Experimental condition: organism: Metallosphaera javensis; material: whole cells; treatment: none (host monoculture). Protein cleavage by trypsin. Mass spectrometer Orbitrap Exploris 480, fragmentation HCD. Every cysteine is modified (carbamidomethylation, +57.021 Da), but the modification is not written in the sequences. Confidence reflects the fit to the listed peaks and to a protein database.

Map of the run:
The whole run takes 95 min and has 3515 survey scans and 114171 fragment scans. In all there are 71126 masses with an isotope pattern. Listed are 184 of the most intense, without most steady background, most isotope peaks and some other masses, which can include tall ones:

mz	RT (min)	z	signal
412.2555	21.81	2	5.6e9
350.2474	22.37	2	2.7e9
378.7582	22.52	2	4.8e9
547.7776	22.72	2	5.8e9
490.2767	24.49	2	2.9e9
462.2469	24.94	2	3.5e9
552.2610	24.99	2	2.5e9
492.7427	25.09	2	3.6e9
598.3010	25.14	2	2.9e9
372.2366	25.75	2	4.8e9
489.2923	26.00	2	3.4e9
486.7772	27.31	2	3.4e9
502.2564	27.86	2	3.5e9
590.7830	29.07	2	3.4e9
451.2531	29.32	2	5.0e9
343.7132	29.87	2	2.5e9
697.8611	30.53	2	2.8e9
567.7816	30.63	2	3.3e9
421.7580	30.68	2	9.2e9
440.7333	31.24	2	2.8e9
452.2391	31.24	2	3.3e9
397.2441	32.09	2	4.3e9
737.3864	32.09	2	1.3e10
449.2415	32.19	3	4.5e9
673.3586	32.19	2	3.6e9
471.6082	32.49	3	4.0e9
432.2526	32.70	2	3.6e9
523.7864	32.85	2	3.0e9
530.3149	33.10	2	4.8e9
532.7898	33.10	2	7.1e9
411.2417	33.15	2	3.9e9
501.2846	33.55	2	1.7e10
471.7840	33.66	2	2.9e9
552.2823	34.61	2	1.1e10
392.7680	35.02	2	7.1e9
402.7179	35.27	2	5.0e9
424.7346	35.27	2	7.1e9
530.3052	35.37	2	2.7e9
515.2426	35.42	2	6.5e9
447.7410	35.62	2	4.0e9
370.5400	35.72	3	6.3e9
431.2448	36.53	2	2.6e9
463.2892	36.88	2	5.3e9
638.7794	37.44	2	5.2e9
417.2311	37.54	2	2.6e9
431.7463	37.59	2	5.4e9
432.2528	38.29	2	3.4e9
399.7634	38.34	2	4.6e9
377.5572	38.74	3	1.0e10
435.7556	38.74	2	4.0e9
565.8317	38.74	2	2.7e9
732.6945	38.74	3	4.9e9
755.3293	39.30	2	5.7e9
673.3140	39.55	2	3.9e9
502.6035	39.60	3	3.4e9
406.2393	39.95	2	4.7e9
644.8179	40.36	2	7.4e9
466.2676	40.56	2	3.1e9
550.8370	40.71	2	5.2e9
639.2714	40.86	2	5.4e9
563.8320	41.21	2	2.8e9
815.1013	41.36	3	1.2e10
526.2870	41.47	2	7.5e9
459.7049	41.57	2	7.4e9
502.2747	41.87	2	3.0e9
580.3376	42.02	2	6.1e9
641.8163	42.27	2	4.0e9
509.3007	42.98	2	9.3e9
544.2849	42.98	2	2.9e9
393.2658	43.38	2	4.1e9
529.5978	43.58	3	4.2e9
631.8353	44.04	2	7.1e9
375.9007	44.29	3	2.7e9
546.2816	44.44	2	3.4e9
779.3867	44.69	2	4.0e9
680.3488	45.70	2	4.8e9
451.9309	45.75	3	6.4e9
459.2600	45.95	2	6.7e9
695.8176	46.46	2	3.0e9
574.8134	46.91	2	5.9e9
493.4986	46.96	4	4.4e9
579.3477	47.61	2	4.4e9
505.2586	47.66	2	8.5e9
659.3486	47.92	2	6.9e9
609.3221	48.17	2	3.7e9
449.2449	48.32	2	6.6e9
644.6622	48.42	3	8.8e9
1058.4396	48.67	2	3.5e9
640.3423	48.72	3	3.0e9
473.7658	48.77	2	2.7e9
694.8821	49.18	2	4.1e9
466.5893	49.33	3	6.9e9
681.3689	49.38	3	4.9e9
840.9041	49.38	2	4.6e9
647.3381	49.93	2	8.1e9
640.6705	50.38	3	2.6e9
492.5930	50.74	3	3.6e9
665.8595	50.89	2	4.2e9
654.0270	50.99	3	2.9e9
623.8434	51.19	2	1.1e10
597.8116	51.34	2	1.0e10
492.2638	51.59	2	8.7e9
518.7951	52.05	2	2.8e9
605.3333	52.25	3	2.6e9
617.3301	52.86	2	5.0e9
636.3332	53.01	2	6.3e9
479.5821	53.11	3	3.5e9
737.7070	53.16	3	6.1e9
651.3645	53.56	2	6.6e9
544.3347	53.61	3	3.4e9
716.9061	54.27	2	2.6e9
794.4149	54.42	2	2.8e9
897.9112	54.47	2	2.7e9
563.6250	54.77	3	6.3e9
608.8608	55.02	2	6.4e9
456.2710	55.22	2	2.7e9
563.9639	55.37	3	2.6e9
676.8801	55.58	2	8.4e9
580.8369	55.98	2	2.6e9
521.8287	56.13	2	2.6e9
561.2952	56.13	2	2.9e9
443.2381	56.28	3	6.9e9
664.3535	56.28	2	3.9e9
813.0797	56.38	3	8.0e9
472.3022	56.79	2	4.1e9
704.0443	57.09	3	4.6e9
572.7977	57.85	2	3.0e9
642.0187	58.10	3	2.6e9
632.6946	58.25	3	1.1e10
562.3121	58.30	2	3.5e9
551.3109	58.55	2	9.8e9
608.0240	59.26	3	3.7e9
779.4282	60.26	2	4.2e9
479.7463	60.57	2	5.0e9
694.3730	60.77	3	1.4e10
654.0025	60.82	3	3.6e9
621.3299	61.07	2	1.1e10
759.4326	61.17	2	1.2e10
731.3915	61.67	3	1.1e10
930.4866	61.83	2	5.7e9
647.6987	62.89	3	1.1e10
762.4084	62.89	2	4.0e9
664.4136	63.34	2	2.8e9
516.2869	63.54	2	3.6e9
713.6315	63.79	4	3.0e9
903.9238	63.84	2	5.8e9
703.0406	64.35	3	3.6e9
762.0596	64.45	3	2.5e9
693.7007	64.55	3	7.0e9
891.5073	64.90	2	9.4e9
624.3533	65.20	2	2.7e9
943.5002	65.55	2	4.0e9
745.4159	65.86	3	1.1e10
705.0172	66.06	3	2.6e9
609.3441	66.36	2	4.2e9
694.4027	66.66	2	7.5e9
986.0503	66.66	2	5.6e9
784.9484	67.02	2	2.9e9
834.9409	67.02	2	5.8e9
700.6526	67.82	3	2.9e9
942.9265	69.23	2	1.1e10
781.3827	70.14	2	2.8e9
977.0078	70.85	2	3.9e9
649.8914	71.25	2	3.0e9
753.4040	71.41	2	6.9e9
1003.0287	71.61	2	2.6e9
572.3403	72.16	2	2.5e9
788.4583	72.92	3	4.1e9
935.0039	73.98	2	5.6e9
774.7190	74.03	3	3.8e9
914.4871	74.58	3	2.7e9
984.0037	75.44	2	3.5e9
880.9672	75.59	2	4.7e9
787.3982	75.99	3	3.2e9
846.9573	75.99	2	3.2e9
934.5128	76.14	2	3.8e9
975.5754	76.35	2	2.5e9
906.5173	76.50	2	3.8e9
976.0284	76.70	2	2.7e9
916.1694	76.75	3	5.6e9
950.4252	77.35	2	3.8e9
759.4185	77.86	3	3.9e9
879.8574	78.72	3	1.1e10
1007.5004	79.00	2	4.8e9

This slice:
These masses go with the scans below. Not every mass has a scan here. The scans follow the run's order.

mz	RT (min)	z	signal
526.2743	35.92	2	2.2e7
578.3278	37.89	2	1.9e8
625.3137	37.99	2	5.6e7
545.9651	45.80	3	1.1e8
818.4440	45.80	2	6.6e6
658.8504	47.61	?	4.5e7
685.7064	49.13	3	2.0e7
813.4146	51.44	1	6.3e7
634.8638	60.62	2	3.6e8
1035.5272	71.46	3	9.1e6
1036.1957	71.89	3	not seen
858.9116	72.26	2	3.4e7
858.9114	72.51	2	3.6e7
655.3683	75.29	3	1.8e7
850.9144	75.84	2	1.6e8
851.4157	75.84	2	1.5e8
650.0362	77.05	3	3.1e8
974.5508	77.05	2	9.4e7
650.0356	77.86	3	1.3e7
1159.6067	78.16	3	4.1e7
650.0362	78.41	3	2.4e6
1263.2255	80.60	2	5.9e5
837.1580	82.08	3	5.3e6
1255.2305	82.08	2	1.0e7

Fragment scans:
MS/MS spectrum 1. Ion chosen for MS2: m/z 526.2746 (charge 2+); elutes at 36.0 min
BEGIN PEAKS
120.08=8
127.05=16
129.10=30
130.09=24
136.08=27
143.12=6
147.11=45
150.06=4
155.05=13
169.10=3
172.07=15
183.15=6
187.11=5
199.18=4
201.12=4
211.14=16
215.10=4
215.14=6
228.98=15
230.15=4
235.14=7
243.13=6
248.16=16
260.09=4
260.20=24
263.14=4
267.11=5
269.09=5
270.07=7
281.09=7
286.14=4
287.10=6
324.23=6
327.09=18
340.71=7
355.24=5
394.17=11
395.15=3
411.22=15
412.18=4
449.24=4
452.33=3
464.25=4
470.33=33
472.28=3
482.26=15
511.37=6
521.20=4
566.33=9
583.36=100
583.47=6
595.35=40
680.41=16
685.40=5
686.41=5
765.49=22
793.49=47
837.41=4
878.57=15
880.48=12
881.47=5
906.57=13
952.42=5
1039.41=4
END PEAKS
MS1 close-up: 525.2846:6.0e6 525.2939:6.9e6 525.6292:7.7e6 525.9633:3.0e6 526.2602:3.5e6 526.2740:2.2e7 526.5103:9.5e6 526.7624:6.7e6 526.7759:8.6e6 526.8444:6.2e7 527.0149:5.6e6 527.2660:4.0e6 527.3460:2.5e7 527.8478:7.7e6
Peptide matches:
* GNDGILAYTK [99%]
Ions assigned: 129.10 y_1-H2O, 130.09 y_1-NH3, 136.08 Imm-Y, 147.11 y_1, 155.05 b_2-NH3, 172.07 b_2, 230.15 y_2-H2O, 248.16 y_2, 269.09 b_3-H2O, 270.07 b_3-NH3, 286.14 DGI internal, 287.10 b_3, 327.09 b_4-NH3, 355.24 GILA internal, 411.22 y_3, 449.24 LAYT internal, 464.25 y_4-H2O, 482.26 y_4, 595.35 y_5, 880.48 y_8

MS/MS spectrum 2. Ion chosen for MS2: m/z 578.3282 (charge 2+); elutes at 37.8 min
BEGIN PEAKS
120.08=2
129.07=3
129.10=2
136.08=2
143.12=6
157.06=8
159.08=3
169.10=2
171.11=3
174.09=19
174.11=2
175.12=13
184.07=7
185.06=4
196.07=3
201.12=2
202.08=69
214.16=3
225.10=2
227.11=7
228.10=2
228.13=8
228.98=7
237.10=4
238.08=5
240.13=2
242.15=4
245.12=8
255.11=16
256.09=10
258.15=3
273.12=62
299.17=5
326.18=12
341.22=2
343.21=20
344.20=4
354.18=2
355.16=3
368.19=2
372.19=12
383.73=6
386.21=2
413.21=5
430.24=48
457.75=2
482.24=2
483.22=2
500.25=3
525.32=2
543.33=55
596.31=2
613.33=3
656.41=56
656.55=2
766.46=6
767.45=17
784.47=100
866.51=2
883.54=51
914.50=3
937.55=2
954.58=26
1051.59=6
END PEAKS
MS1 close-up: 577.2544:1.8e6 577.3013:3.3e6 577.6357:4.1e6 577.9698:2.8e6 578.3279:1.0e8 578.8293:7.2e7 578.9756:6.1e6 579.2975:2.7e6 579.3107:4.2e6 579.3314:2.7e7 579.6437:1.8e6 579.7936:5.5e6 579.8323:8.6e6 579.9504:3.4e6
Peptide matches:
* NSAVQLLSPAR [99%]
Ions assigned: 143.12 AV-CO internal, 159.08 SA internal, 169.10 PA internal, 171.11 AV internal, 174.09 a_2, 175.12 y_1, 184.07 b_2-H2O, 185.06 b_2-NH3, 201.12 LS internal, 202.08 b_2, 214.16 QL-CO internal, 228.13 VQ internal, 240.13 SAV-H2O internal, 242.15 QL internal, 245.12 a_3, 255.11 b_3-H2O, 256.09 b_3-NH3, 258.15 SAV internal, 273.12 b_3, 299.17 AVQ internal, 326.18 y_3-NH3, 341.22 VQL internal, 343.21 y_3, 354.18 b_4-H2O, 355.16 b_4-NH3, 372.19 b_4, 383.73 y_7-H2O(2+), 386.21 SAVQ internal, 413.21 y_4-NH3, 430.24 y_4, 482.24 b_5-H2O, 483.22 b_5-NH3, 500.25 b_5, 525.32 y_5-H2O, 543.33 y_5, 613.33 b_6, 656.41 y_6, 766.46 y_7-H2O, 767.45 y_7-NH3, 784.47 y_7, 866.51 y_8-NH3, 883.54 y_8, 937.55 y_9-NH3, 954.58 y_9

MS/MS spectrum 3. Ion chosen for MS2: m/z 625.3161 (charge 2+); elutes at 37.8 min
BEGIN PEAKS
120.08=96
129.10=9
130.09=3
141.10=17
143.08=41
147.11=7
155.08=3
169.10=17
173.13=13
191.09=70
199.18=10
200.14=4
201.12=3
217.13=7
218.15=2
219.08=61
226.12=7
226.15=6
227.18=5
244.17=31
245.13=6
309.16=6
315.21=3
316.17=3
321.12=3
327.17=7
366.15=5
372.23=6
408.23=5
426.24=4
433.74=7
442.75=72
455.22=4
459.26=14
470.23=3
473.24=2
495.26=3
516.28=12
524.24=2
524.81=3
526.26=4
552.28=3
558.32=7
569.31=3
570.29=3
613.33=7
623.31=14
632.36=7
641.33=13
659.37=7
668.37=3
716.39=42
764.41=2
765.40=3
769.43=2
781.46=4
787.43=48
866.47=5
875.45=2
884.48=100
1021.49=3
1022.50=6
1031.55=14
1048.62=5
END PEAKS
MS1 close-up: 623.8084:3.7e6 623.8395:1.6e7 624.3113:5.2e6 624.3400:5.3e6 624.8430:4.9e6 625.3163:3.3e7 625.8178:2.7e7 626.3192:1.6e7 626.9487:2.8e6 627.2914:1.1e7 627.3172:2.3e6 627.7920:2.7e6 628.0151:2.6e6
Peptide matches:
* SMFPAGTVSGAPK [99%]
Ions assigned: 120.08 Imm-F, 129.10 y_1-H2O, 130.09 y_1-NH3, 141.10 PA-CO internal, 147.11 y_1, 169.10 PA internal, 173.13 TV-CO internal, 191.09 a_2, 201.12 TV internal, 217.13 FP-CO internal, 219.08 b_2, 226.12 PAG internal, 226.15 y_2-H2O, 244.17 y_2, 245.13 FP internal, 315.21 y_3, 316.17 FPA internal, 327.17 PAGT internal, 366.15 b_3, 372.23 y_4, 426.24 PAGTV internal, 433.74 y_10-H2O(2+), 442.75 y_10(2+), 459.26 y_5, 516.28 y_11(2+), 558.32 y_6, 659.37 y_7, 716.39 y_8, 769.43 y_9-H2O, 787.43 y_9, 866.47 y_10-H2O, 884.48 y_10, 1031.55 y_11

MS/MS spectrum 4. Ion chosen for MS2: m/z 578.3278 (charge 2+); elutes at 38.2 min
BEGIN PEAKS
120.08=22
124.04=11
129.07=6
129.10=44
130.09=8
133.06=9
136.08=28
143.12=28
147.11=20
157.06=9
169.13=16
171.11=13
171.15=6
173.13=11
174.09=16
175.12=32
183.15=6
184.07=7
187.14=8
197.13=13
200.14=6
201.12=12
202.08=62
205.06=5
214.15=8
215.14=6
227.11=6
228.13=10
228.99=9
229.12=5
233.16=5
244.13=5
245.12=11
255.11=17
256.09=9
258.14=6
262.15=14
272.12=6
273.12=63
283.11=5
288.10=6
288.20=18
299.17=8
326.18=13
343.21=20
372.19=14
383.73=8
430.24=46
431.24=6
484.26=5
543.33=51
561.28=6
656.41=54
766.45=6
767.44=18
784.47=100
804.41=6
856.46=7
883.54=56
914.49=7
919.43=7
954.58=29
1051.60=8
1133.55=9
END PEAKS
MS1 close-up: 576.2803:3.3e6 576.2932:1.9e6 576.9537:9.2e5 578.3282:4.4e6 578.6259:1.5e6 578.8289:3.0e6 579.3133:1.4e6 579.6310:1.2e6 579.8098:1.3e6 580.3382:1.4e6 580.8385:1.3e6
The same precursor as scan 2 and at about the same time. The peaks in common include that scan's y_1, y_3, y_4, y_5, y_6, y_7, y_8 and y_9.
Peptide matches:
* NSAVQLLSPAR [99%]
Ions assigned: 143.12 AV-CO internal, 171.11 AV internal, 173.13 LS-CO internal, 174.09 a_2, 175.12 y_1, 184.07 b_2-H2O, 200.14 VQ-CO internal, 201.12 LS internal, 202.08 b_2, 228.13 VQ internal, 245.12 a_3, 255.11 b_3-H2O, 256.09 b_3-NH3, 258.14 SAV internal, 273.12 b_3, 299.17 AVQ internal, 326.18 y_3-NH3, 343.21 y_3, 372.19 b_4, 383.73 y_7-H2O(2+), 430.24 y_4, 543.33 y_5, 656.41 y_6, 767.44 y_7-NH3, 784.47 y_7, 883.54 y_8, 954.58 y_9

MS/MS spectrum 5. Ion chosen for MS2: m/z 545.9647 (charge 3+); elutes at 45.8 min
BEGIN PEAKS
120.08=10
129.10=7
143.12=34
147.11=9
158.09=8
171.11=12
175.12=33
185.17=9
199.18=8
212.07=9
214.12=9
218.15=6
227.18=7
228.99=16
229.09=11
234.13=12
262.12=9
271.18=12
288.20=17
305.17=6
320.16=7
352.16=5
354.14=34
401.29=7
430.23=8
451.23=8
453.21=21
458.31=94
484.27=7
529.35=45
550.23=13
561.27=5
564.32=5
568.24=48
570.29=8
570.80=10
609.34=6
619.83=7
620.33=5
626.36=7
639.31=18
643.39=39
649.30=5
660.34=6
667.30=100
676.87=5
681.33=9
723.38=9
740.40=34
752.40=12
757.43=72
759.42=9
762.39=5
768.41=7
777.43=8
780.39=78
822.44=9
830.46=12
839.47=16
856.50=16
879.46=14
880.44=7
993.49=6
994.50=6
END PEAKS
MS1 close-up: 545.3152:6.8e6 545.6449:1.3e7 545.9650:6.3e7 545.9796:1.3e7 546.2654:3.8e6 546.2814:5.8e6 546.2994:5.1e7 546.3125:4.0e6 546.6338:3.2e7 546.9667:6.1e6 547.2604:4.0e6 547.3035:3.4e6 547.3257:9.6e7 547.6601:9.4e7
Peptide matches:
* TDHVDVLVNNAGIIR [99%]
Ions assigned: 143.12 GI-CO internal, 158.09 y_1-NH3, 171.11 GI internal, 175.12 y_1, 199.18 II-CO internal, 214.12 VN internal, 227.18 II internal, 229.09 NN internal, 271.18 y_2-NH3, 288.20 y_2, 352.16 DHV internal, 354.14 b_3, 401.29 y_3, 451.23 HVDV internal, 453.21 b_4, 458.31 y_4, 529.35 y_5, 550.23 b_5-H2O, 568.24 b_5, 626.36 y_6-NH3, 639.31 a_6, 643.39 y_6, 649.30 b_6-H2O, 667.30 b_6, 740.40 y_7-NH3, 752.40 a_7, 757.43 y_7, 780.39 b_7, 839.47 y_8-NH3, 856.50 y_8, 879.46 b_8, 993.49 b_9, 994.50 b_9 iso1

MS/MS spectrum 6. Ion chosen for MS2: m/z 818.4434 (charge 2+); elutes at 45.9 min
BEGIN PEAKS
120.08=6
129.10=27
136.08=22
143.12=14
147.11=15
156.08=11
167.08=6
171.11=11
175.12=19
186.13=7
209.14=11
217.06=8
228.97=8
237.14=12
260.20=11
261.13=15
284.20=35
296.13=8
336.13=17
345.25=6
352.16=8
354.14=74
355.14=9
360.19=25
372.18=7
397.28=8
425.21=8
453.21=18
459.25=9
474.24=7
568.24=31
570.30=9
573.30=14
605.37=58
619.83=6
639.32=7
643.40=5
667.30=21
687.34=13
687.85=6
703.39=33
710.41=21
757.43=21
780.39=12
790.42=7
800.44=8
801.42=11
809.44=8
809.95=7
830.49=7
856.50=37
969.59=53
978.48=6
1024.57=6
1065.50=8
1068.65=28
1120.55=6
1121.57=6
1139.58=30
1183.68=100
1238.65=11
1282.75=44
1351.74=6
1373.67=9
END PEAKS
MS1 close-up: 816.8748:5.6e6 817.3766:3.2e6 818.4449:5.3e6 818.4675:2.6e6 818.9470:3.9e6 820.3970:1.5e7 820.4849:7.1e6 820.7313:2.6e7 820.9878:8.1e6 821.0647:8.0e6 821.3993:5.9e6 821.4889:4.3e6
The same neutral mass as scan 5, in a different charge state and at about the same time. Shared peaks include scan 5's b_3, b_4, b_5, b_6, b_7, y_1, y_7 and y_8.
Peptide matches:
* TDHVDVLVNNAGIIR [99%]
Ions assigned: 143.12 GI-CO internal, 171.11 GI internal, 175.12 y_1, 209.14 HV-CO internal, 237.14 HV internal, 284.20 GII internal, 336.13 b_3-H2O, 352.16 DHV internal, 354.14 b_3, 425.21 a_4, 453.21 b_4, 568.24 b_5, 667.30 b_6, 710.41 y_13(2+), 757.43 y_7, 780.39 b_7, 809.44 parent-H2O(2+), 856.50 y_8, 969.59 y_9, 1068.65 y_10, 1183.68 y_11, 1282.75 y_12

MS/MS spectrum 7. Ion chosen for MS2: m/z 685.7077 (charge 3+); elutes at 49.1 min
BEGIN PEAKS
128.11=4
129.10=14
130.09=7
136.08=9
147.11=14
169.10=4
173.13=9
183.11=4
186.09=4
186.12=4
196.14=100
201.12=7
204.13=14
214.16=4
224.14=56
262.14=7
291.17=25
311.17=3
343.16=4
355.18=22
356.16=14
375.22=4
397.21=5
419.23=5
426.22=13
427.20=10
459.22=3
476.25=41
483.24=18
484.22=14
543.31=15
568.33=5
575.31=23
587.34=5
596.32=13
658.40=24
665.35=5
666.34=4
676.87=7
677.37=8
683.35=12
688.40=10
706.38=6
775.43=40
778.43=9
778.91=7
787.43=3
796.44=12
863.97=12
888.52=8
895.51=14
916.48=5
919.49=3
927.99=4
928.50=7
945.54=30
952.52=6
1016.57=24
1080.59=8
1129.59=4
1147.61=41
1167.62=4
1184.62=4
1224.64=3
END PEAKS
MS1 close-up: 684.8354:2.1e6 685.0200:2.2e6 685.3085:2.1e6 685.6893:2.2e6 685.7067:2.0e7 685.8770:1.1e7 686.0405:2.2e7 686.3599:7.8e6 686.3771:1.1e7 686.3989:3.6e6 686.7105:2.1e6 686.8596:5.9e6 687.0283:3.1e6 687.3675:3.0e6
Peptide matches:
* VTQGIWRPSPGAVYPALDK [90%]
Ions assigned: 129.10 y_1-H2O, 130.09 y_1-NH3, 136.08 Imm-Y, 147.11 y_1, 173.13 a_2, 183.11 b_2-H2O, 201.12 b_2, 262.14 y_2, 311.17 b_3-H2O, 375.22 y_3, 543.31 y_5, 676.87 y_13-H2O(2+), 677.37 y_13-NH3(2+), 706.38 y_6, 778.91 y_14(2+), 787.43 y_7-H2O, 863.97 y_16(2+), 916.48 y_9-NH3, 919.49 y_17-NH3(2+), 927.99 y_17(2+), 928.50 y_17(2+) iso1

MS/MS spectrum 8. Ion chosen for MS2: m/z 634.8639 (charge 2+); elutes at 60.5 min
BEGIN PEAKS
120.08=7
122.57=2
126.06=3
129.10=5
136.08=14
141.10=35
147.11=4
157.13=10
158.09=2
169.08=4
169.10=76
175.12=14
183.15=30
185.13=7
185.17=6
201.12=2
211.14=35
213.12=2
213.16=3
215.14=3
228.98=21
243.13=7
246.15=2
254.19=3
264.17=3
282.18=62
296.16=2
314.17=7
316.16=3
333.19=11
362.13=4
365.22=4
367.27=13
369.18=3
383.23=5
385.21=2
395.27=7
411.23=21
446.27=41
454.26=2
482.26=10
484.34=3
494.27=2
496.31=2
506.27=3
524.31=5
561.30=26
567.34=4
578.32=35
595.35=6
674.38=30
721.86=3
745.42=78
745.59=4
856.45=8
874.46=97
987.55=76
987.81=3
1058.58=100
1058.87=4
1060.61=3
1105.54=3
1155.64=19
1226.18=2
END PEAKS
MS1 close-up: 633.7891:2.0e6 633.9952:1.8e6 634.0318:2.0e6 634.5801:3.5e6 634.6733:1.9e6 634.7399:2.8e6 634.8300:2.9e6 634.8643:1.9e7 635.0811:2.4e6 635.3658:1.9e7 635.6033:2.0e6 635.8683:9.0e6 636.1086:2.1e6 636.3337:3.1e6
Peptide matches:
* LPALEALDISAR [99%]
Ions assigned: 141.10 PA-CO internal, 157.13 AL-CO internal, 158.09 y_1-NH3, 169.10 PA internal, 175.12 y_1, 183.15 a_2, 185.13 AL internal, 201.12 IS internal, 211.14 b_2, 215.14 LE-CO internal, 243.13 LE internal, 246.15 y_2, 254.19 a_3, 264.17 b_3-H2O, 282.18 b_3, 296.16 ALE-H2O internal, 314.17 ALE internal, 316.16 y_3-NH3, 333.19 y_3, 367.27 a_4, 385.21 ALEA internal, 395.27 b_4, 446.27 y_4, 482.26 PALEA internal, 494.27 y_9(2+), 496.31 a_5, 524.31 b_5, 561.30 y_5, 578.32 y_11(2+), 595.35 b_6, 674.38 y_6, 745.42 y_7, 856.45 y_8-H2O, 874.46 y_8, 987.55 y_9, 1058.58 y_10, 1155.64 y_11

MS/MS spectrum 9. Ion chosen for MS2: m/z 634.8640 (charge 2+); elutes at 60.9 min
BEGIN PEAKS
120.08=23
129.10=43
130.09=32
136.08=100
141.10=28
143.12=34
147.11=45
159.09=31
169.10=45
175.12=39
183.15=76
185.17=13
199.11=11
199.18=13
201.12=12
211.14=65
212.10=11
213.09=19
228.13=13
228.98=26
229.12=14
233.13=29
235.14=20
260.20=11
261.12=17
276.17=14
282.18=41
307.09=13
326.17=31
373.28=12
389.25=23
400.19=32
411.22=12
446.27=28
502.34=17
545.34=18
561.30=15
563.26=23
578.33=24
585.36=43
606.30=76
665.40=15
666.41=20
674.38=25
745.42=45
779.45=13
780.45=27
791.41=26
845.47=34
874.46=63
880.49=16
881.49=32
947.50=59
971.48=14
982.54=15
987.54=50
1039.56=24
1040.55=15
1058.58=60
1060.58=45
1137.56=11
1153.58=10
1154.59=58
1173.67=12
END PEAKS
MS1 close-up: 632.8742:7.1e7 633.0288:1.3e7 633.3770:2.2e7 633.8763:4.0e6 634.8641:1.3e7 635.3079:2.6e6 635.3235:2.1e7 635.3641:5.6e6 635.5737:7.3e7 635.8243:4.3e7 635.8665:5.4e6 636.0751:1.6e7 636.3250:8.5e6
The same precursor as scan 8 and at about the same time. The peaks in common include scan 8's y_4, y_5, y_6, y_7, y_8, y_9, y_10 and y_11(2+).
Peptide matches:
* LPALEALDISAR [99%]
Ions assigned: 175.12 y_1, 183.15 a_2, 211.14 b_2, 282.18 b_3, 411.22 PALE internal, 446.27 y_4, 561.30 y_5, 578.33 y_11(2+), 674.38 y_6, 745.42 y_7, 874.46 y_8, 987.54 y_9, 1058.58 y_10

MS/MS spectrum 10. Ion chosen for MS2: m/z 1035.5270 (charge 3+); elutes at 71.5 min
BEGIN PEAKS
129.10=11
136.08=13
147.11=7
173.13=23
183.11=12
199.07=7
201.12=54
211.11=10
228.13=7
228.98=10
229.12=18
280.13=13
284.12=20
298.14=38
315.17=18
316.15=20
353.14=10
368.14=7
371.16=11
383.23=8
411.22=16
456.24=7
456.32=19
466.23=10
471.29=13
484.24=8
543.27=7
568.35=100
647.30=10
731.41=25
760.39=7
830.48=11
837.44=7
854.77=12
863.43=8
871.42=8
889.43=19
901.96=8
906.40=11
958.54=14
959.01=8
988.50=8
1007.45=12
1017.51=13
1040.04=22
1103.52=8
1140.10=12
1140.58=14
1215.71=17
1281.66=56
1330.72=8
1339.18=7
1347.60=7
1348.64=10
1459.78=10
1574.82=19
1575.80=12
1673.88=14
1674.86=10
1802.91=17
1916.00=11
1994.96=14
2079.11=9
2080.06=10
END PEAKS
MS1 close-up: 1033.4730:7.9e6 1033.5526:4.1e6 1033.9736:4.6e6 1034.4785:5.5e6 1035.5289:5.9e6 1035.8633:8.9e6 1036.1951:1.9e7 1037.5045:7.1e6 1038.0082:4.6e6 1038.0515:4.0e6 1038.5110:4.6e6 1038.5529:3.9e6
Peptide matches:
* EVSLNPGESIYLEVDEDGSLKVYPPNLK [99%]
Ions assigned: 129.10 y_1-H2O, 136.08 Imm-Y, 147.11 y_1, 201.12 a_2, 211.11 b_2-H2O, 228.13 LN internal, 229.12 b_2, 284.12 PGE internal, 298.14 b_3-H2O, 315.17 SLN internal, 316.15 b_3, 371.16 PGES internal, 411.22 b_4-H2O, 471.29 y_4, 484.24 PGESI internal, 543.27 b_5, 568.35 y_5, 647.30 PGESIY internal, 731.41 y_6, 830.48 y_7, 837.44 y_15(2+), 901.96 y_16(2+), 1040.04 y_18(2+), 1140.10 y_20(2+), 1215.71 y_11, 1281.66 y_23(2+), 1330.72 y_12, 1459.78 y_13, 1574.82 y_14, 1673.88 y_15, 1802.91 y_16, 1916.00 y_17

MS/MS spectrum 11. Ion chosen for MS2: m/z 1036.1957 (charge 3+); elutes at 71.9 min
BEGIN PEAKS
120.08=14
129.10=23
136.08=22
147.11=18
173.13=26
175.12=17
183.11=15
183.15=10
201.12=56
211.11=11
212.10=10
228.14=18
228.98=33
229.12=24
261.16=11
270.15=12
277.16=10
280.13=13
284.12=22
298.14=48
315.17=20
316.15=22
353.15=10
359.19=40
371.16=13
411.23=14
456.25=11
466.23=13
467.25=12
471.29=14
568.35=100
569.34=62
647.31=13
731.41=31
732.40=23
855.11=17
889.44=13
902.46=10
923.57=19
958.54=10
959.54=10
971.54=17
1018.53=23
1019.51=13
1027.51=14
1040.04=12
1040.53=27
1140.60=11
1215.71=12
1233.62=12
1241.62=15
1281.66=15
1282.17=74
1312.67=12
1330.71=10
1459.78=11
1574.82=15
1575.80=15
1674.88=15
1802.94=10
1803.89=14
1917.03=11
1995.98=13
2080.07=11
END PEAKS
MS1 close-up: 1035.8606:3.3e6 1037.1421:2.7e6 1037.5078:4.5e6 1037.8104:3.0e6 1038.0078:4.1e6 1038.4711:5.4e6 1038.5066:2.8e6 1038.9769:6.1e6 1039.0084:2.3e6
Peptide matches:
* EVSLNPGESIYLEVDEDGSLKVYPPNLK with an M+2 precursor [90%]
Ions assigned: 129.10 y_1-H2O, 136.08 Imm-Y, 147.11 y_1, 201.12 a_2, 211.11 b_2-H2O, 229.12 b_2, 284.12 PGE internal, 298.14 b_3-H2O, 315.17 SLN internal, 316.15 b_3, 371.16 PGES internal, 411.23 b_4-H2O, 471.29 y_4, 568.35 y_5, 647.31 PGESIY internal, 731.41 y_6, 1040.04 y_18(2+), 1040.53 y_18(2+) iso1, 1215.71 y_11, 1281.66 y_23(2+), 1282.17 y_23(2+) iso1, 1459.78 y_13, 1574.82 y_14, 1802.94 y_16

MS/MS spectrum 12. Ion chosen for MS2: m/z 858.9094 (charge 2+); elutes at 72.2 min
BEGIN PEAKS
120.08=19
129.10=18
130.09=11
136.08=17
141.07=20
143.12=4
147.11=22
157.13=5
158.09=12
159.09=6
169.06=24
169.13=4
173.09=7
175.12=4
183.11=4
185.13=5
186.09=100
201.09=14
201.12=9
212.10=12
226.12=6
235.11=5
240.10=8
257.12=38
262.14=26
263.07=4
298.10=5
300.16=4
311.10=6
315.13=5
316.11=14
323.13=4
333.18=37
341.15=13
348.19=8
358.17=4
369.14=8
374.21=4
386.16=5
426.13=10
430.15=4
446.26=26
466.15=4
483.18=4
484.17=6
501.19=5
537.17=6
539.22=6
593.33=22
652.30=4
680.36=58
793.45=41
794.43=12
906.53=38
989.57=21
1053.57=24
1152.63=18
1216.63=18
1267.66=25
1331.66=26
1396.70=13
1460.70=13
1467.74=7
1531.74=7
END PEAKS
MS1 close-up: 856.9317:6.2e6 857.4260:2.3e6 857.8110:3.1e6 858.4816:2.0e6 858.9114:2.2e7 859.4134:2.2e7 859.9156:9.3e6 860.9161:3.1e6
Peptide matches:
* ANAEDYM[Oxidation]LLSFLADK [99%]
Ions assigned: 120.08 Imm-F, 129.10 y_1-H2O, 130.09 y_1-NH3, 136.08 Imm-Y, 147.11 y_1, 157.13 LA-CO internal, 158.09 a_2, 169.06 b_2-NH3, 173.09 AE-CO internal, 183.11 LS-H2O internal, 185.13 LA internal, 186.09 b_2, 201.09 AE internal, 201.12 LS internal, 235.11 SF internal, 240.10 b_3-NH3, 257.12 b_3, 262.14 y_2, 298.10 AED-H2O internal, 300.16 LAD internal, 311.10 YM[Oxidation] internal, 315.13 NAE internal, 316.11 AED internal, 333.18 y_3, 348.19 LSF internal, 358.17 a_4, 369.14 b_4-NH3, 374.21 M[Oxidation]LL internal, 386.16 b_4, 426.13 DYM[Oxidation] internal, 430.15 NAED internal, 446.26 y_4, 483.18 b_5-H2O, 484.17 b_5-NH3, 501.19 b_5, 539.22 DYM[Oxidation]L internal, 593.33 y_5, 680.36 y_6, 793.45 y_7, 906.53 y_8, 989.57 y_9-CH4SO, 1053.57 y_9, 1152.63 y_10-CH4SO, 1216.63 y_10, 1267.66 y_11-CH4SO, 1331.66 y_11, 1396.70 y_12-CH4SO, 1460.70 y_12, 1467.74 y_13-CH4SO, 1531.74 y_13

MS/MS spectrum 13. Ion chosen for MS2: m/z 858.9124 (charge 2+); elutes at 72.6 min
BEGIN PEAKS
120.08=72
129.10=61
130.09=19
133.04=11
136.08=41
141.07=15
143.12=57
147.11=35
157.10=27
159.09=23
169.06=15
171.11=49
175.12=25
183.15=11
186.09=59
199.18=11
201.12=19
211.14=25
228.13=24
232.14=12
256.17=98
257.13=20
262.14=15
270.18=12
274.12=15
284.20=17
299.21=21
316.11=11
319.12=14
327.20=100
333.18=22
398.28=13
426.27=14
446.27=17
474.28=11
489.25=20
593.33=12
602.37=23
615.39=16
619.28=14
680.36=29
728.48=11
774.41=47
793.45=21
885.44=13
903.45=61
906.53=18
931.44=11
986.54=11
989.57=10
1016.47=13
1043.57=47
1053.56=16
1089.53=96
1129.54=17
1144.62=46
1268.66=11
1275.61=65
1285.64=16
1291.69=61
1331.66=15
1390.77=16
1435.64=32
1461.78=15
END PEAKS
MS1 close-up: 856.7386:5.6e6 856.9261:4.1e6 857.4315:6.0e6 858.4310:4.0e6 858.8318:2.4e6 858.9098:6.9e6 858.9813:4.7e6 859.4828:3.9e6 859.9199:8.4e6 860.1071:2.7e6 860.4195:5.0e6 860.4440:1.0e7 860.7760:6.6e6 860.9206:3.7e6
Same precursor as scan 12 and at about the same time. The peaks in common include that scan's y_3, y_4, y_5, y_6, y_7, y_8, y_9 and y_11.
Peptide matches:
* ANAEDYM[Oxidation]LLSFLADK [99%]
Ions assigned: 120.08 Imm-F, 129.10 y_1-H2O, 130.09 y_1-NH3, 136.08 Imm-Y, 147.11 y_1, 169.06 b_2-NH3, 186.09 b_2, 257.13 b_3, 262.14 y_2, 316.11 AED internal, 333.18 y_3, 446.27 y_4, 593.33 y_5, 680.36 y_6, 793.45 y_7, 906.53 y_8, 989.57 y_9-CH4SO, 1053.56 y_9, 1331.66 y_11
Further peaks fit a co-eluting peptide: GVVAVFTGEELNQIIK (2+), giving 157.10 b_2, 256.17 b_3, 327.20 b_4, 426.27 b_5, 1043.57 y_9, 1144.62 y_10, 1291.69 y_11, 1390.77 y_12

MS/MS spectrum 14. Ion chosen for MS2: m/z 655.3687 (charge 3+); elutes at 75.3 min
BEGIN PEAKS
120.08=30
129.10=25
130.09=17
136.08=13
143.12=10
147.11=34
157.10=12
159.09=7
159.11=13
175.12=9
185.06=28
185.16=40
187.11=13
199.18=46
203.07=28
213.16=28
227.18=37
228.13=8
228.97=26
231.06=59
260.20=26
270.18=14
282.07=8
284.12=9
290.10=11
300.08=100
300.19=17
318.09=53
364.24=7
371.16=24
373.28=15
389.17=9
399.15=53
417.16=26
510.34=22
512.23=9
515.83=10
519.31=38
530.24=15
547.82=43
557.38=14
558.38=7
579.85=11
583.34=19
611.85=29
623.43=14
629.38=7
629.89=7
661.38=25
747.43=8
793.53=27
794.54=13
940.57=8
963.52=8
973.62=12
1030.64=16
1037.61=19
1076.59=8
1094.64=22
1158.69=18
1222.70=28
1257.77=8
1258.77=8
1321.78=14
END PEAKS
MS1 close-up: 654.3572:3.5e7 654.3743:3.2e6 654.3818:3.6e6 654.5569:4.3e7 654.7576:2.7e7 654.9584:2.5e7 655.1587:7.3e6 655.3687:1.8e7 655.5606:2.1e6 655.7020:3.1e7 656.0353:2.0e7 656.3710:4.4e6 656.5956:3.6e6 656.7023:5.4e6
Peptide matches:
* DDSVLIVGAGPM[Oxidation]GLLHLLK [99%]
Ions assigned: 129.10 y_1-H2O, 130.09 y_1-NH3, 147.11 y_1, 157.10 VG internal, 159.11 SV-CO internal, 185.16 VL-CO internal, 187.11 SV internal, 199.18 LI-CO internal, 203.07 a_2, 213.16 VL internal, 227.18 LI internal, 228.13 VGA internal, 231.06 b_2, 260.20 y_2, 270.18 IVG internal, 290.10 a_3, 300.08 b_3-H2O, 300.19 SVL internal, 318.09 b_3, 364.24 LLH internal, 373.28 y_3, 389.17 a_4, 399.15 b_4-H2O, 417.16 b_4, 510.34 y_4, 512.23 b_5-H2O, 519.31 y_9(2+), 530.24 b_5, 547.82 y_10(2+), 579.85 y_12-CH4SO(2+), 583.34 y_11(2+), 611.85 y_12(2+), 623.43 y_5, 629.38 y_13-CH4SO(2+), 629.89 y_13-CH4SO(2+) iso1, 661.38 y_13(2+), 793.53 y_7, 940.57 y_8, 973.62 y_9-CH4SO, 1030.64 y_10-CH4SO, 1037.61 y_9, 1094.64 y_10, 1222.70 y_12, 1257.77 y_13-CH4SO, 1258.77 y_13-CH4SO iso1, 1321.78 y_13

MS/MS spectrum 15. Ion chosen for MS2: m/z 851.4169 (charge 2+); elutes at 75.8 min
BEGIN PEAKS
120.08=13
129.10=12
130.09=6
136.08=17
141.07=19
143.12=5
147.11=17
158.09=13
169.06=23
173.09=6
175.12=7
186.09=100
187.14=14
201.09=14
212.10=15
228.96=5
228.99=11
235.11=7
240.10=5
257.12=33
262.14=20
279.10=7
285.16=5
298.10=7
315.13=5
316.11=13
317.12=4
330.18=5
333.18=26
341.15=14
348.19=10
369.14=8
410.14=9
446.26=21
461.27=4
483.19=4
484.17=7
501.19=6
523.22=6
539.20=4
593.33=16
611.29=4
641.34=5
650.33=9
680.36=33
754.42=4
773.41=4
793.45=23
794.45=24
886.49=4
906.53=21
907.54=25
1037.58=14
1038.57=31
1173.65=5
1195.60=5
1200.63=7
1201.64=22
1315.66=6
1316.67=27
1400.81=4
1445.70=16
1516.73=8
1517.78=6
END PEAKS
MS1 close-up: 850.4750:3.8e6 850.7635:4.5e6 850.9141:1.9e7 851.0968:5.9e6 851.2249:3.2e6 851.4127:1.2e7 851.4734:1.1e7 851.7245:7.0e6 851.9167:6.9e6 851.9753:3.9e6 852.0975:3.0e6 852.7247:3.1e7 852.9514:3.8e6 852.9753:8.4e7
Peptide matches:
* ANAEDYMLLSFLADK with an M+1 precursor [99%]
Ions assigned: 120.08 Imm-F, 129.10 y_1-H2O, 130.09 y_1-NH3, 136.08 Imm-Y, 147.11 y_1, 158.09 a_2, 169.06 b_2-NH3, 173.09 AE-CO internal, 186.09 b_2, 201.09 AE internal, 235.11 SF internal, 240.10 b_3-NH3, 257.12 b_3, 262.14 y_2, 279.10 DY internal, 298.10 AED-H2O internal, 315.13 NAE internal, 316.11 AED internal, 330.18 LSF-H2O internal, 333.18 y_3, 348.19 LSF internal, 369.14 b_4-NH3, 410.14 DYM internal, 446.26 y_4, 461.27 LLSF internal, 483.19 b_5-H2O, 484.17 b_5-NH3, 501.19 b_5, 593.33 y_5, 680.36 y_6, 793.45 y_7, 794.45 y_7 iso1, 906.53 y_8, 907.54 y_8 iso1, 1037.58 y_9, 1038.57 y_9 iso1, 1200.63 y_10, 1201.64 y_10 iso1, 1315.66 y_11, 1316.67 y_11 iso1

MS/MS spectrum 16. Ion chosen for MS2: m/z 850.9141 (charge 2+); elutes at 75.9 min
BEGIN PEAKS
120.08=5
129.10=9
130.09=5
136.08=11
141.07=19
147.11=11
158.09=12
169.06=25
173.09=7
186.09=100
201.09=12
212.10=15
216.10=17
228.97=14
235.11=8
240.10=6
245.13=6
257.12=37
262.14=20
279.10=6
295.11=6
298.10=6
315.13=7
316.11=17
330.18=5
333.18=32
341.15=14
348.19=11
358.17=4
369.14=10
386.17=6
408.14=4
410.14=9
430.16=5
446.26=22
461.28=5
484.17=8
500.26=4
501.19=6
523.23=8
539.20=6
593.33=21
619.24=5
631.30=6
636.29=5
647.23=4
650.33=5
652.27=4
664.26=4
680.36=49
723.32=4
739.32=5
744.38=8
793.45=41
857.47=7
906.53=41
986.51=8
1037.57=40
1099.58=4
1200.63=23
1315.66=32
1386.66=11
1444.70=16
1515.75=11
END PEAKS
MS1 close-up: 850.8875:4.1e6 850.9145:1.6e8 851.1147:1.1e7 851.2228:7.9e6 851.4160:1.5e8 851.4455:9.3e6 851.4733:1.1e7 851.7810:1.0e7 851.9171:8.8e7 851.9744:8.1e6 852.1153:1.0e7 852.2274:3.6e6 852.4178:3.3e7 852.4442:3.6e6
Compared with scan 12, this peptide measures about 15.99 Da lighter. Recurring here: scan 12's y_1, y_2, y_3, y_4, y_5, y_6, y_7 and y_8. Moved by the same mass: that scan's y_9 to 1037.57, y_10 to 1200.63, y_11 to 1315.66, y_12 to 1444.70, y_13 to 1515.75.
Peptide matches:
* ANAEDYMLLSFLADK [99%]
Ions assigned: 120.08 Imm-F, 129.10 y_1-H2O, 130.09 y_1-NH3, 136.08 Imm-Y, 147.11 y_1, 158.09 a_2, 169.06 b_2-NH3, 173.09 AE-CO internal, 186.09 b_2, 201.09 AE internal, 235.11 SF internal, 240.10 b_3-NH3, 245.13 ML internal, 257.12 b_3, 262.14 y_2, 279.10 DY internal, 295.11 YM internal, 298.10 AED-H2O internal, 315.13 NAE internal, 316.11 AED internal, 330.18 LSF-H2O internal, 333.18 y_3, 348.19 LSF internal, 358.17 a_4, 369.14 b_4-NH3, 386.17 b_4, 408.14 EDY internal, 410.14 DYM internal, 430.16 NAED internal, 446.26 y_4, 461.28 LLSF internal, 484.17 b_5-NH3, 501.19 b_5, 523.23 DYML internal, 593.33 y_5, 647.23 b_6-NH3, 664.26 b_6, 680.36 y_6, 793.45 y_7, 906.53 y_8, 1037.57 y_9, 1200.63 y_10, 1315.66 y_11, 1444.70 y_12, 1515.75 y_13

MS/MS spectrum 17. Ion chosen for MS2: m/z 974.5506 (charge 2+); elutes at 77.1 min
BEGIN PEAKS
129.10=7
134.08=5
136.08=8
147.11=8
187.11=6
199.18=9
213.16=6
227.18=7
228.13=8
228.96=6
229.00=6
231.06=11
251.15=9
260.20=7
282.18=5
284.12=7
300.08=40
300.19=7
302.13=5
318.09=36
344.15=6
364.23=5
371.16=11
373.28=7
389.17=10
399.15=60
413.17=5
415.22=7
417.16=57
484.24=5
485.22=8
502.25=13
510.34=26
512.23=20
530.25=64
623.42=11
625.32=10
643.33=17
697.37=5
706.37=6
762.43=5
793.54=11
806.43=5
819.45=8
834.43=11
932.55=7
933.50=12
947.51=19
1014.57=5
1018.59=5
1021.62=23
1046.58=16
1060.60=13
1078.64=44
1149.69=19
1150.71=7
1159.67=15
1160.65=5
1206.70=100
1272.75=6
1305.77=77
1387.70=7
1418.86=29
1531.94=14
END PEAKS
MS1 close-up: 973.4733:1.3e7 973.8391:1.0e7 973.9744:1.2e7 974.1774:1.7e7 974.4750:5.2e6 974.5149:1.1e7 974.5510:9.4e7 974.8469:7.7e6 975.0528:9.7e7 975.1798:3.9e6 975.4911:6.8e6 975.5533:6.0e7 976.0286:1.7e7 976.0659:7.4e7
Against scan 14, this peptide measures about 16.00 Da lighter. The peaks in common include that scan's b_4, b_5, y_1, y_2, y_3, y_4, y_5 and y_7. Moved by the same mass: that scan's y_9 to 1021.62, y_10 to 1078.64, y_12 to 1206.70, y_13 to 1305.77.
Peptide matches:
* DDSVLIVGAGPMGLLHLLK [99%]
Ions assigned: 129.10 y_1-H2O, 147.11 y_1, 187.11 SV internal, 199.18 LI-CO internal, 213.16 VL internal, 227.18 LI internal, 228.13 VGA internal, 231.06 b_2, 251.15 LH internal, 260.20 y_2, 282.18 SVL-H2O internal, 284.12 DSV-H2O internal, 300.08 b_3-H2O, 300.19 SVL internal, 302.13 DSV internal, 318.09 b_3, 364.23 LLH internal, 373.28 y_3, 389.17 a_4, 399.15 b_4-H2O, 415.22 DSVL internal, 417.16 b_4, 502.25 a_5, 510.34 y_4, 512.23 b_5-H2O, 530.25 b_5, 623.42 y_5, 625.32 b_6-H2O, 643.33 b_6, 793.54 y_7, 1021.62 y_9, 1078.64 y_10, 1149.69 y_11, 1206.70 y_12, 1305.77 y_13, 1418.86 y_14, 1531.94 y_15

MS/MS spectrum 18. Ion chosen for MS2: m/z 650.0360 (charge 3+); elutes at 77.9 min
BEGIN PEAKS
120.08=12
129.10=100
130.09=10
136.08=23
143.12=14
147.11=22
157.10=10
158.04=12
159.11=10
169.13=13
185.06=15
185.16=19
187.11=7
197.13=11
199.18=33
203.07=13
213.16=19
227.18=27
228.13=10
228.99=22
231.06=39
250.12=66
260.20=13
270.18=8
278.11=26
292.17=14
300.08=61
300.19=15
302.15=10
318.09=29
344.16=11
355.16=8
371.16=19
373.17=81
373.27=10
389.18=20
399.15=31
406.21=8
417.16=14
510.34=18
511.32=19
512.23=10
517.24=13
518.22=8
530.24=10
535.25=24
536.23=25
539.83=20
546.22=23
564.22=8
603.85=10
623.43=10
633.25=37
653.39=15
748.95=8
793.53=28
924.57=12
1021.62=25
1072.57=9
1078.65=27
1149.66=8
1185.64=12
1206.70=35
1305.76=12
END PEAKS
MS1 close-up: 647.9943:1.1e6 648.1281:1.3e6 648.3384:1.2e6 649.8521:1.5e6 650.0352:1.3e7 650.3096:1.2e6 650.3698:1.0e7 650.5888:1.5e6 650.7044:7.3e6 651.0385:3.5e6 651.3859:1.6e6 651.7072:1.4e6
Same neutral mass as scan 17, at another charge. Shared peaks include scan 17's y_2, y_4, y_5, y_7, y_9, y_10, y_12 and y_13.
Peptide matches:
* DDSVLIVGAGPMGLLHLLK [99%]
Ions assigned: 129.10 y_1-H2O, 130.09 y_1-NH3, 147.11 y_1, 203.07 a_2, 228.13 VGA internal, 231.06 b_2, 260.20 y_2, 270.18 IVG internal, 300.08 b_3-H2O, 300.19 SVL internal, 318.09 b_3, 399.15 b_4-H2O, 417.16 b_4, 510.34 y_4, 511.32 y_9(2+), 512.23 b_5-H2O, 530.24 b_5, 539.83 y_10(2+), 603.85 y_12(2+), 623.43 y_5, 653.39 y_13(2+), 793.53 y_7, 924.57 y_8, 1021.62 y_9, 1078.65 y_10, 1206.70 y_12, 1305.76 y_13

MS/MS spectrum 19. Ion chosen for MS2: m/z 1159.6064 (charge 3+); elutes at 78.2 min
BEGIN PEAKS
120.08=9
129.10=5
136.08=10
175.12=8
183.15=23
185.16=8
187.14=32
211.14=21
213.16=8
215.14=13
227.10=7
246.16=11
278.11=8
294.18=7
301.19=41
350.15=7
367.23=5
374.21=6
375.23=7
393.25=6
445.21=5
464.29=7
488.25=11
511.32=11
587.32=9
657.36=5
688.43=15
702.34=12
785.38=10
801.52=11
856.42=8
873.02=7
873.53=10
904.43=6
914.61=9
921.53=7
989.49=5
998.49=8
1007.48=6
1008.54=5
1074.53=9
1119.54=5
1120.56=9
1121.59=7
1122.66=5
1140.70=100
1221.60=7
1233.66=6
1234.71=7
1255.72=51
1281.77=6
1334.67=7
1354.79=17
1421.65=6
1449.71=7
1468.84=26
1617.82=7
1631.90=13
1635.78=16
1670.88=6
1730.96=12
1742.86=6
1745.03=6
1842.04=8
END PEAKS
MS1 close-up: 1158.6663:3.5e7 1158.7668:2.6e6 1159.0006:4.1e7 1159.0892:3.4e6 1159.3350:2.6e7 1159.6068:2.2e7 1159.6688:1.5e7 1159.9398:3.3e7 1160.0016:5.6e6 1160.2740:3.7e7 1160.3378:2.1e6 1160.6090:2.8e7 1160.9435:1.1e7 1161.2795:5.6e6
Peptide matches:
* VLSTDEKEGLFLDGEPLYNVDPELLSLLSLR with an M+2 precursor [90%]
Ions assigned: 120.08 Imm-F, 136.08 Imm-Y, 175.12 y_1, 183.15 PL-CO internal, 185.16 a_2, 211.14 PL internal, 213.16 b_2, 227.10 EP internal, 278.11 YN internal, 375.23 y_3, 488.25 PLYN internal, 587.32 PLYNV internal, 688.43 y_6, 702.34 PLYNVD internal, 801.52 y_7, 914.61 y_8, 921.53 y_16(2+), 1140.70 y_10, 1255.72 y_11, 1354.79 y_12, 1468.84 y_13, 1631.90 y_14, 1842.04 y_16

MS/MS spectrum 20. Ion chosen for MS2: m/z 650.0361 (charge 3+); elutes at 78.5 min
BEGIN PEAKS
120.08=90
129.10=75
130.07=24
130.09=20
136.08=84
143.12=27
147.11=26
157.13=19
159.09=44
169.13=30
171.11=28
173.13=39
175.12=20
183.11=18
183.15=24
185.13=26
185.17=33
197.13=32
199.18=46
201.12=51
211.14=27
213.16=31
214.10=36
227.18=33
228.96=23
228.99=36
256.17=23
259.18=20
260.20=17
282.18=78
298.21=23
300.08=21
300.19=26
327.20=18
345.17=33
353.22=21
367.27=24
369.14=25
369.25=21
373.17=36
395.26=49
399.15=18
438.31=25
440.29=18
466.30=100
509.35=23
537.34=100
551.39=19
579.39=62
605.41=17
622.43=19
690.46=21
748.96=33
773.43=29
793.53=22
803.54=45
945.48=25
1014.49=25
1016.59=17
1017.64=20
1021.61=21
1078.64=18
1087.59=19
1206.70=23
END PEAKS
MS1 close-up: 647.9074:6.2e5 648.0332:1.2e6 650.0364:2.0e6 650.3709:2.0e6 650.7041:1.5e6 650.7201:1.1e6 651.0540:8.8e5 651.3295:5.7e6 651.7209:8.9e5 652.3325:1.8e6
The same neutral mass as scan 17, at another charge. The peaks in common include that scan's y_1, y_2, y_7, y_9, y_10 and y_12.
Peptide matches:
* DDSVLIVGAGPMGLLHLLK [90%]
Ions assigned: 129.10 y_1-H2O, 130.09 y_1-NH3, 147.11 y_1, 260.20 y_2, 300.08 b_3-H2O, 399.15 b_4-H2O, 793.53 y_7, 1021.61 y_9, 1078.64 y_10, 1206.70 y_12

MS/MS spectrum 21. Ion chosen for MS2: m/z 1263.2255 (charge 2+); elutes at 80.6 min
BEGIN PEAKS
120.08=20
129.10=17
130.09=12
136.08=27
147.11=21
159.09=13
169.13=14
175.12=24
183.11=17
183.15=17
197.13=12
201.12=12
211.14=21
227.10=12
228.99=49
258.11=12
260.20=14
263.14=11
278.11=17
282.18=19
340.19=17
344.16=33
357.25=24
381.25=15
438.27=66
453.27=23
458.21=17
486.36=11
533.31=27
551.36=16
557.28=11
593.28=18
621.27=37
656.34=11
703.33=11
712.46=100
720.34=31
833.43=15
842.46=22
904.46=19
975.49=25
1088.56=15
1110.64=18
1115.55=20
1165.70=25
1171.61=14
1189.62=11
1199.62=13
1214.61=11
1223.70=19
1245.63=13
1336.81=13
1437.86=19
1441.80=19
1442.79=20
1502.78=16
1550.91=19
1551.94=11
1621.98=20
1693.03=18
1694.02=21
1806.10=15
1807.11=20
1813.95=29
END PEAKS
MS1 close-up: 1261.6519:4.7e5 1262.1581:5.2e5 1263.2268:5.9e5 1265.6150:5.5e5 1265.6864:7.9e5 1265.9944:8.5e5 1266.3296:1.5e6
Peptide matches:
* PVM[Oxidation]NYVLAALTLLNQGVPEIIIK [98%]
Ions assigned: 129.10 y_1-H2O, 130.09 y_1-NH3, 136.08 Imm-Y, 147.11 y_1, 169.13 a_2, 197.13 b_2, 227.10 PE internal, 260.20 y_2, 263.14 YV internal, 278.11 NY internal, 340.19 PEI internal, 344.16 b_3, 453.27 PEII internal, 458.21 b_4, 486.36 y_4, 593.28 a_5, 621.27 b_5, 656.34 b_6-CH4SO, 712.46 y_6, 720.34 b_6, 833.43 b_7, 904.46 b_8, 975.49 b_9, 1088.56 b_10, 1110.64 y_10, 1171.61 b_11-H2O, 1189.62 b_11, 1336.81 y_12, 1437.86 y_13, 1621.98 y_15, 1693.03 y_16, 1806.10 y_17, 1807.11 y_17 iso1, 1813.95 b_17

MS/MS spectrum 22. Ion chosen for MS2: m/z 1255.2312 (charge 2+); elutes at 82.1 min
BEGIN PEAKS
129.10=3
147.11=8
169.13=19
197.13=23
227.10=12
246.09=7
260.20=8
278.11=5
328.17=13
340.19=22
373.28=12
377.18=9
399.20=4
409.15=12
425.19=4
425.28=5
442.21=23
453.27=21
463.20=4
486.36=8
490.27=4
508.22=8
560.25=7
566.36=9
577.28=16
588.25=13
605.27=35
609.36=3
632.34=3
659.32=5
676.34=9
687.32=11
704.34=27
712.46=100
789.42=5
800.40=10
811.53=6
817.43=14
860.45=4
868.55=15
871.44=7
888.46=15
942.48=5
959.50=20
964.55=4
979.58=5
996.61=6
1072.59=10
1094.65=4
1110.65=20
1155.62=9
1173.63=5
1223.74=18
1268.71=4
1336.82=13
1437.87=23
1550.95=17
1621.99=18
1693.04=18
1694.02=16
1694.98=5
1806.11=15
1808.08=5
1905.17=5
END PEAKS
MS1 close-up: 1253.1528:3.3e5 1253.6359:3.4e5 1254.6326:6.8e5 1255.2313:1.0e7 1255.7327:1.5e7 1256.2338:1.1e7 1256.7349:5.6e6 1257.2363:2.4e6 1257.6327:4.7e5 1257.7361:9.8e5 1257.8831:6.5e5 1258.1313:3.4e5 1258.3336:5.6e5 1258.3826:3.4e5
Against scan 21, the neutral mass is about 15.99 Da lighter. The peaks in common include that scan's y_4, y_6, y_10, y_12, y_13, y_15, y_16 and y_17. Shifted by that mass: that scan's b_3 to 328.17, b_4 to 442.21, b_5 to 605.27, b_6 to 704.34, b_7 to 817.43.
Peptide matches:
* PVMNYVLAALTLLNQGVPEIIIK [99%]
Ions assigned: 129.10 y_1-H2O, 147.11 y_1, 169.13 a_2, 197.13 b_2, 227.10 PE internal, 246.09 MN internal, 260.20 y_2, 278.11 NY internal, 328.17 b_3, 340.19 PEI internal, 373.28 y_3, 377.18 NYV internal, 399.20 NQGV internal, 409.15 MNY internal, 425.19 b_4-NH3, 442.21 b_4, 453.27 PEII internal, 486.36 y_4, 490.27 NYVL internal, 508.22 VMNY internal, 566.36 PEIII internal, 577.28 a_5, 588.25 b_5-NH3, 605.27 b_5, 687.32 b_6-NH3, 704.34 b_6, 712.46 y_6, 800.40 b_7-NH3, 811.53 y_7, 817.43 b_7, 868.55 y_8, 871.44 b_8-NH3, 888.46 b_8, 942.48 b_9-NH3, 959.50 b_9, 979.58 y_9-NH3, 996.61 y_9, 1072.59 b_10, 1110.65 y_10, 1155.62 b_11-H2O, 1173.63 b_11, 1223.74 y_11, 1268.71 b_12-H2O, 1336.82 y_12, 1437.87 y_13, 1550.95 y_14, 1621.99 y_15, 1693.04 y_16, 1806.11 y_17, 1905.17 y_18

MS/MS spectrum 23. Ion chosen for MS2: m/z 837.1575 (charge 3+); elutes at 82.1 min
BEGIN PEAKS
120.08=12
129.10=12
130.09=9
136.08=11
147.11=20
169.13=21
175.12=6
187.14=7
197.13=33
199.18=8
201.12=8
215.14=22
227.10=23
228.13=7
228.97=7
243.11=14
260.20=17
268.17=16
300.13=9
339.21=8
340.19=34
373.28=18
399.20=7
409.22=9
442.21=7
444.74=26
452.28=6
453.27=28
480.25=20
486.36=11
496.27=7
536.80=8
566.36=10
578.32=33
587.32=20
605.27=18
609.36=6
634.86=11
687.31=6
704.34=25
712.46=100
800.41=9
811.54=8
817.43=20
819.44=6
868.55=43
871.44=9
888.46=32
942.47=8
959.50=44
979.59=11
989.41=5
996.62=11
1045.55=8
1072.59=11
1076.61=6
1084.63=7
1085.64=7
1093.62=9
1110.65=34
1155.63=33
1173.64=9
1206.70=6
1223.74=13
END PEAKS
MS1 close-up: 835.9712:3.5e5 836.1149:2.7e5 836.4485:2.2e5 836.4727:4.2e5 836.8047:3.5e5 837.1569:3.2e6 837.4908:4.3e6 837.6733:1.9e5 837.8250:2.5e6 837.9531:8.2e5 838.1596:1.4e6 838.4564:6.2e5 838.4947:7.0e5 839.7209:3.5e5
Same neutral mass as scan 22, in a different charge state and at about the same time. Shared peaks include scan 22's y_2, y_3, y_4, y_6, y_8, y_9, y_10 and y_11.
Peptide matches:
* PVMNYVLAALTLLNQGVPEIIIK [99%]
Ions assigned: 129.10 y_1-H2O, 130.09 y_1-NH3, 136.08 Imm-Y, 147.11 y_1, 169.13 a_2, 187.14 y_3(2+), 197.13 b_2, 215.14 LT internal, 227.10 PE internal, 228.13 LN internal, 243.11 NQ internal, 260.20 y_2, 300.13 NQG internal, 340.19 PEI internal, 373.28 y_3, 399.20 NQGV internal, 442.21 b_4, 453.27 PEII internal, 486.36 y_4, 566.36 PEIII internal, 605.27 b_5, 687.31 b_6-NH3, 704.34 b_6, 712.46 y_6, 800.41 b_7-NH3, 817.43 b_7, 868.55 y_8, 871.44 b_8-NH3, 888.46 b_8, 942.47 b_9-NH3, 959.50 b_9, 979.59 y_9-NH3, 996.62 y_9, 1072.59 b_10, 1093.62 y_10-NH3, 1110.65 y_10, 1155.63 b_11-H2O, 1173.64 b_11, 1206.70 y_22(2+), 1223.74 y_11

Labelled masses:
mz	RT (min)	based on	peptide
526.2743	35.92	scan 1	GNDGILAYTK
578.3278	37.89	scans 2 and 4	NSAVQLLSPAR
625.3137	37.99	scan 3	SMFPAGTVSGAPK
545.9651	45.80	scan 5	TDHVDVLVNNAGIIR
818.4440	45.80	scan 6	TDHVDVLVNNAGIIR
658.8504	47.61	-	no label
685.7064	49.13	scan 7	VTQGIWRPSPGAVYPALDK
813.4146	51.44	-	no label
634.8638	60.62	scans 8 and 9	LPALEALDISAR
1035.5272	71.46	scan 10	EVSLNPGESIYLEVDEDGSLKVYPPNLK
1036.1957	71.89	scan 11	EVSLNPGESIYLEVDEDGSLKVYPPNLK with an M+2 precursor
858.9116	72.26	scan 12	ANAEDYM[Oxidation]LLSFLADK
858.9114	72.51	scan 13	ANAEDYM[Oxidation]LLSFLADK
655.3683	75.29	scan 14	DDSVLIVGAGPM[Oxidation]GLLHLLK
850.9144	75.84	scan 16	ANAEDYMLLSFLADK
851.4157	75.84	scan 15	ANAEDYMLLSFLADK with an M+1 precursor
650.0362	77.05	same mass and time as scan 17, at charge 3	DDSVLIVGAGPMGLLHLLK
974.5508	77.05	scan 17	DDSVLIVGAGPMGLLHLLK
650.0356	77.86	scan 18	DDSVLIVGAGPMGLLHLLK
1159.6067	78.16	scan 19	VLSTDEKEGLFLDGEPLYNVDPELLSLLSLR with an M+2 precursor
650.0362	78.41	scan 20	DDSVLIVGAGPMGLLHLLK
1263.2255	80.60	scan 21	PVM[Oxidation]NYVLAALTLLNQGVPEIIIK
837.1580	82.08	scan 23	PVMNYVLAALTLLNQGVPEIIIK
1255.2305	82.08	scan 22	PVMNYVLAALTLLNQGVPEIIIK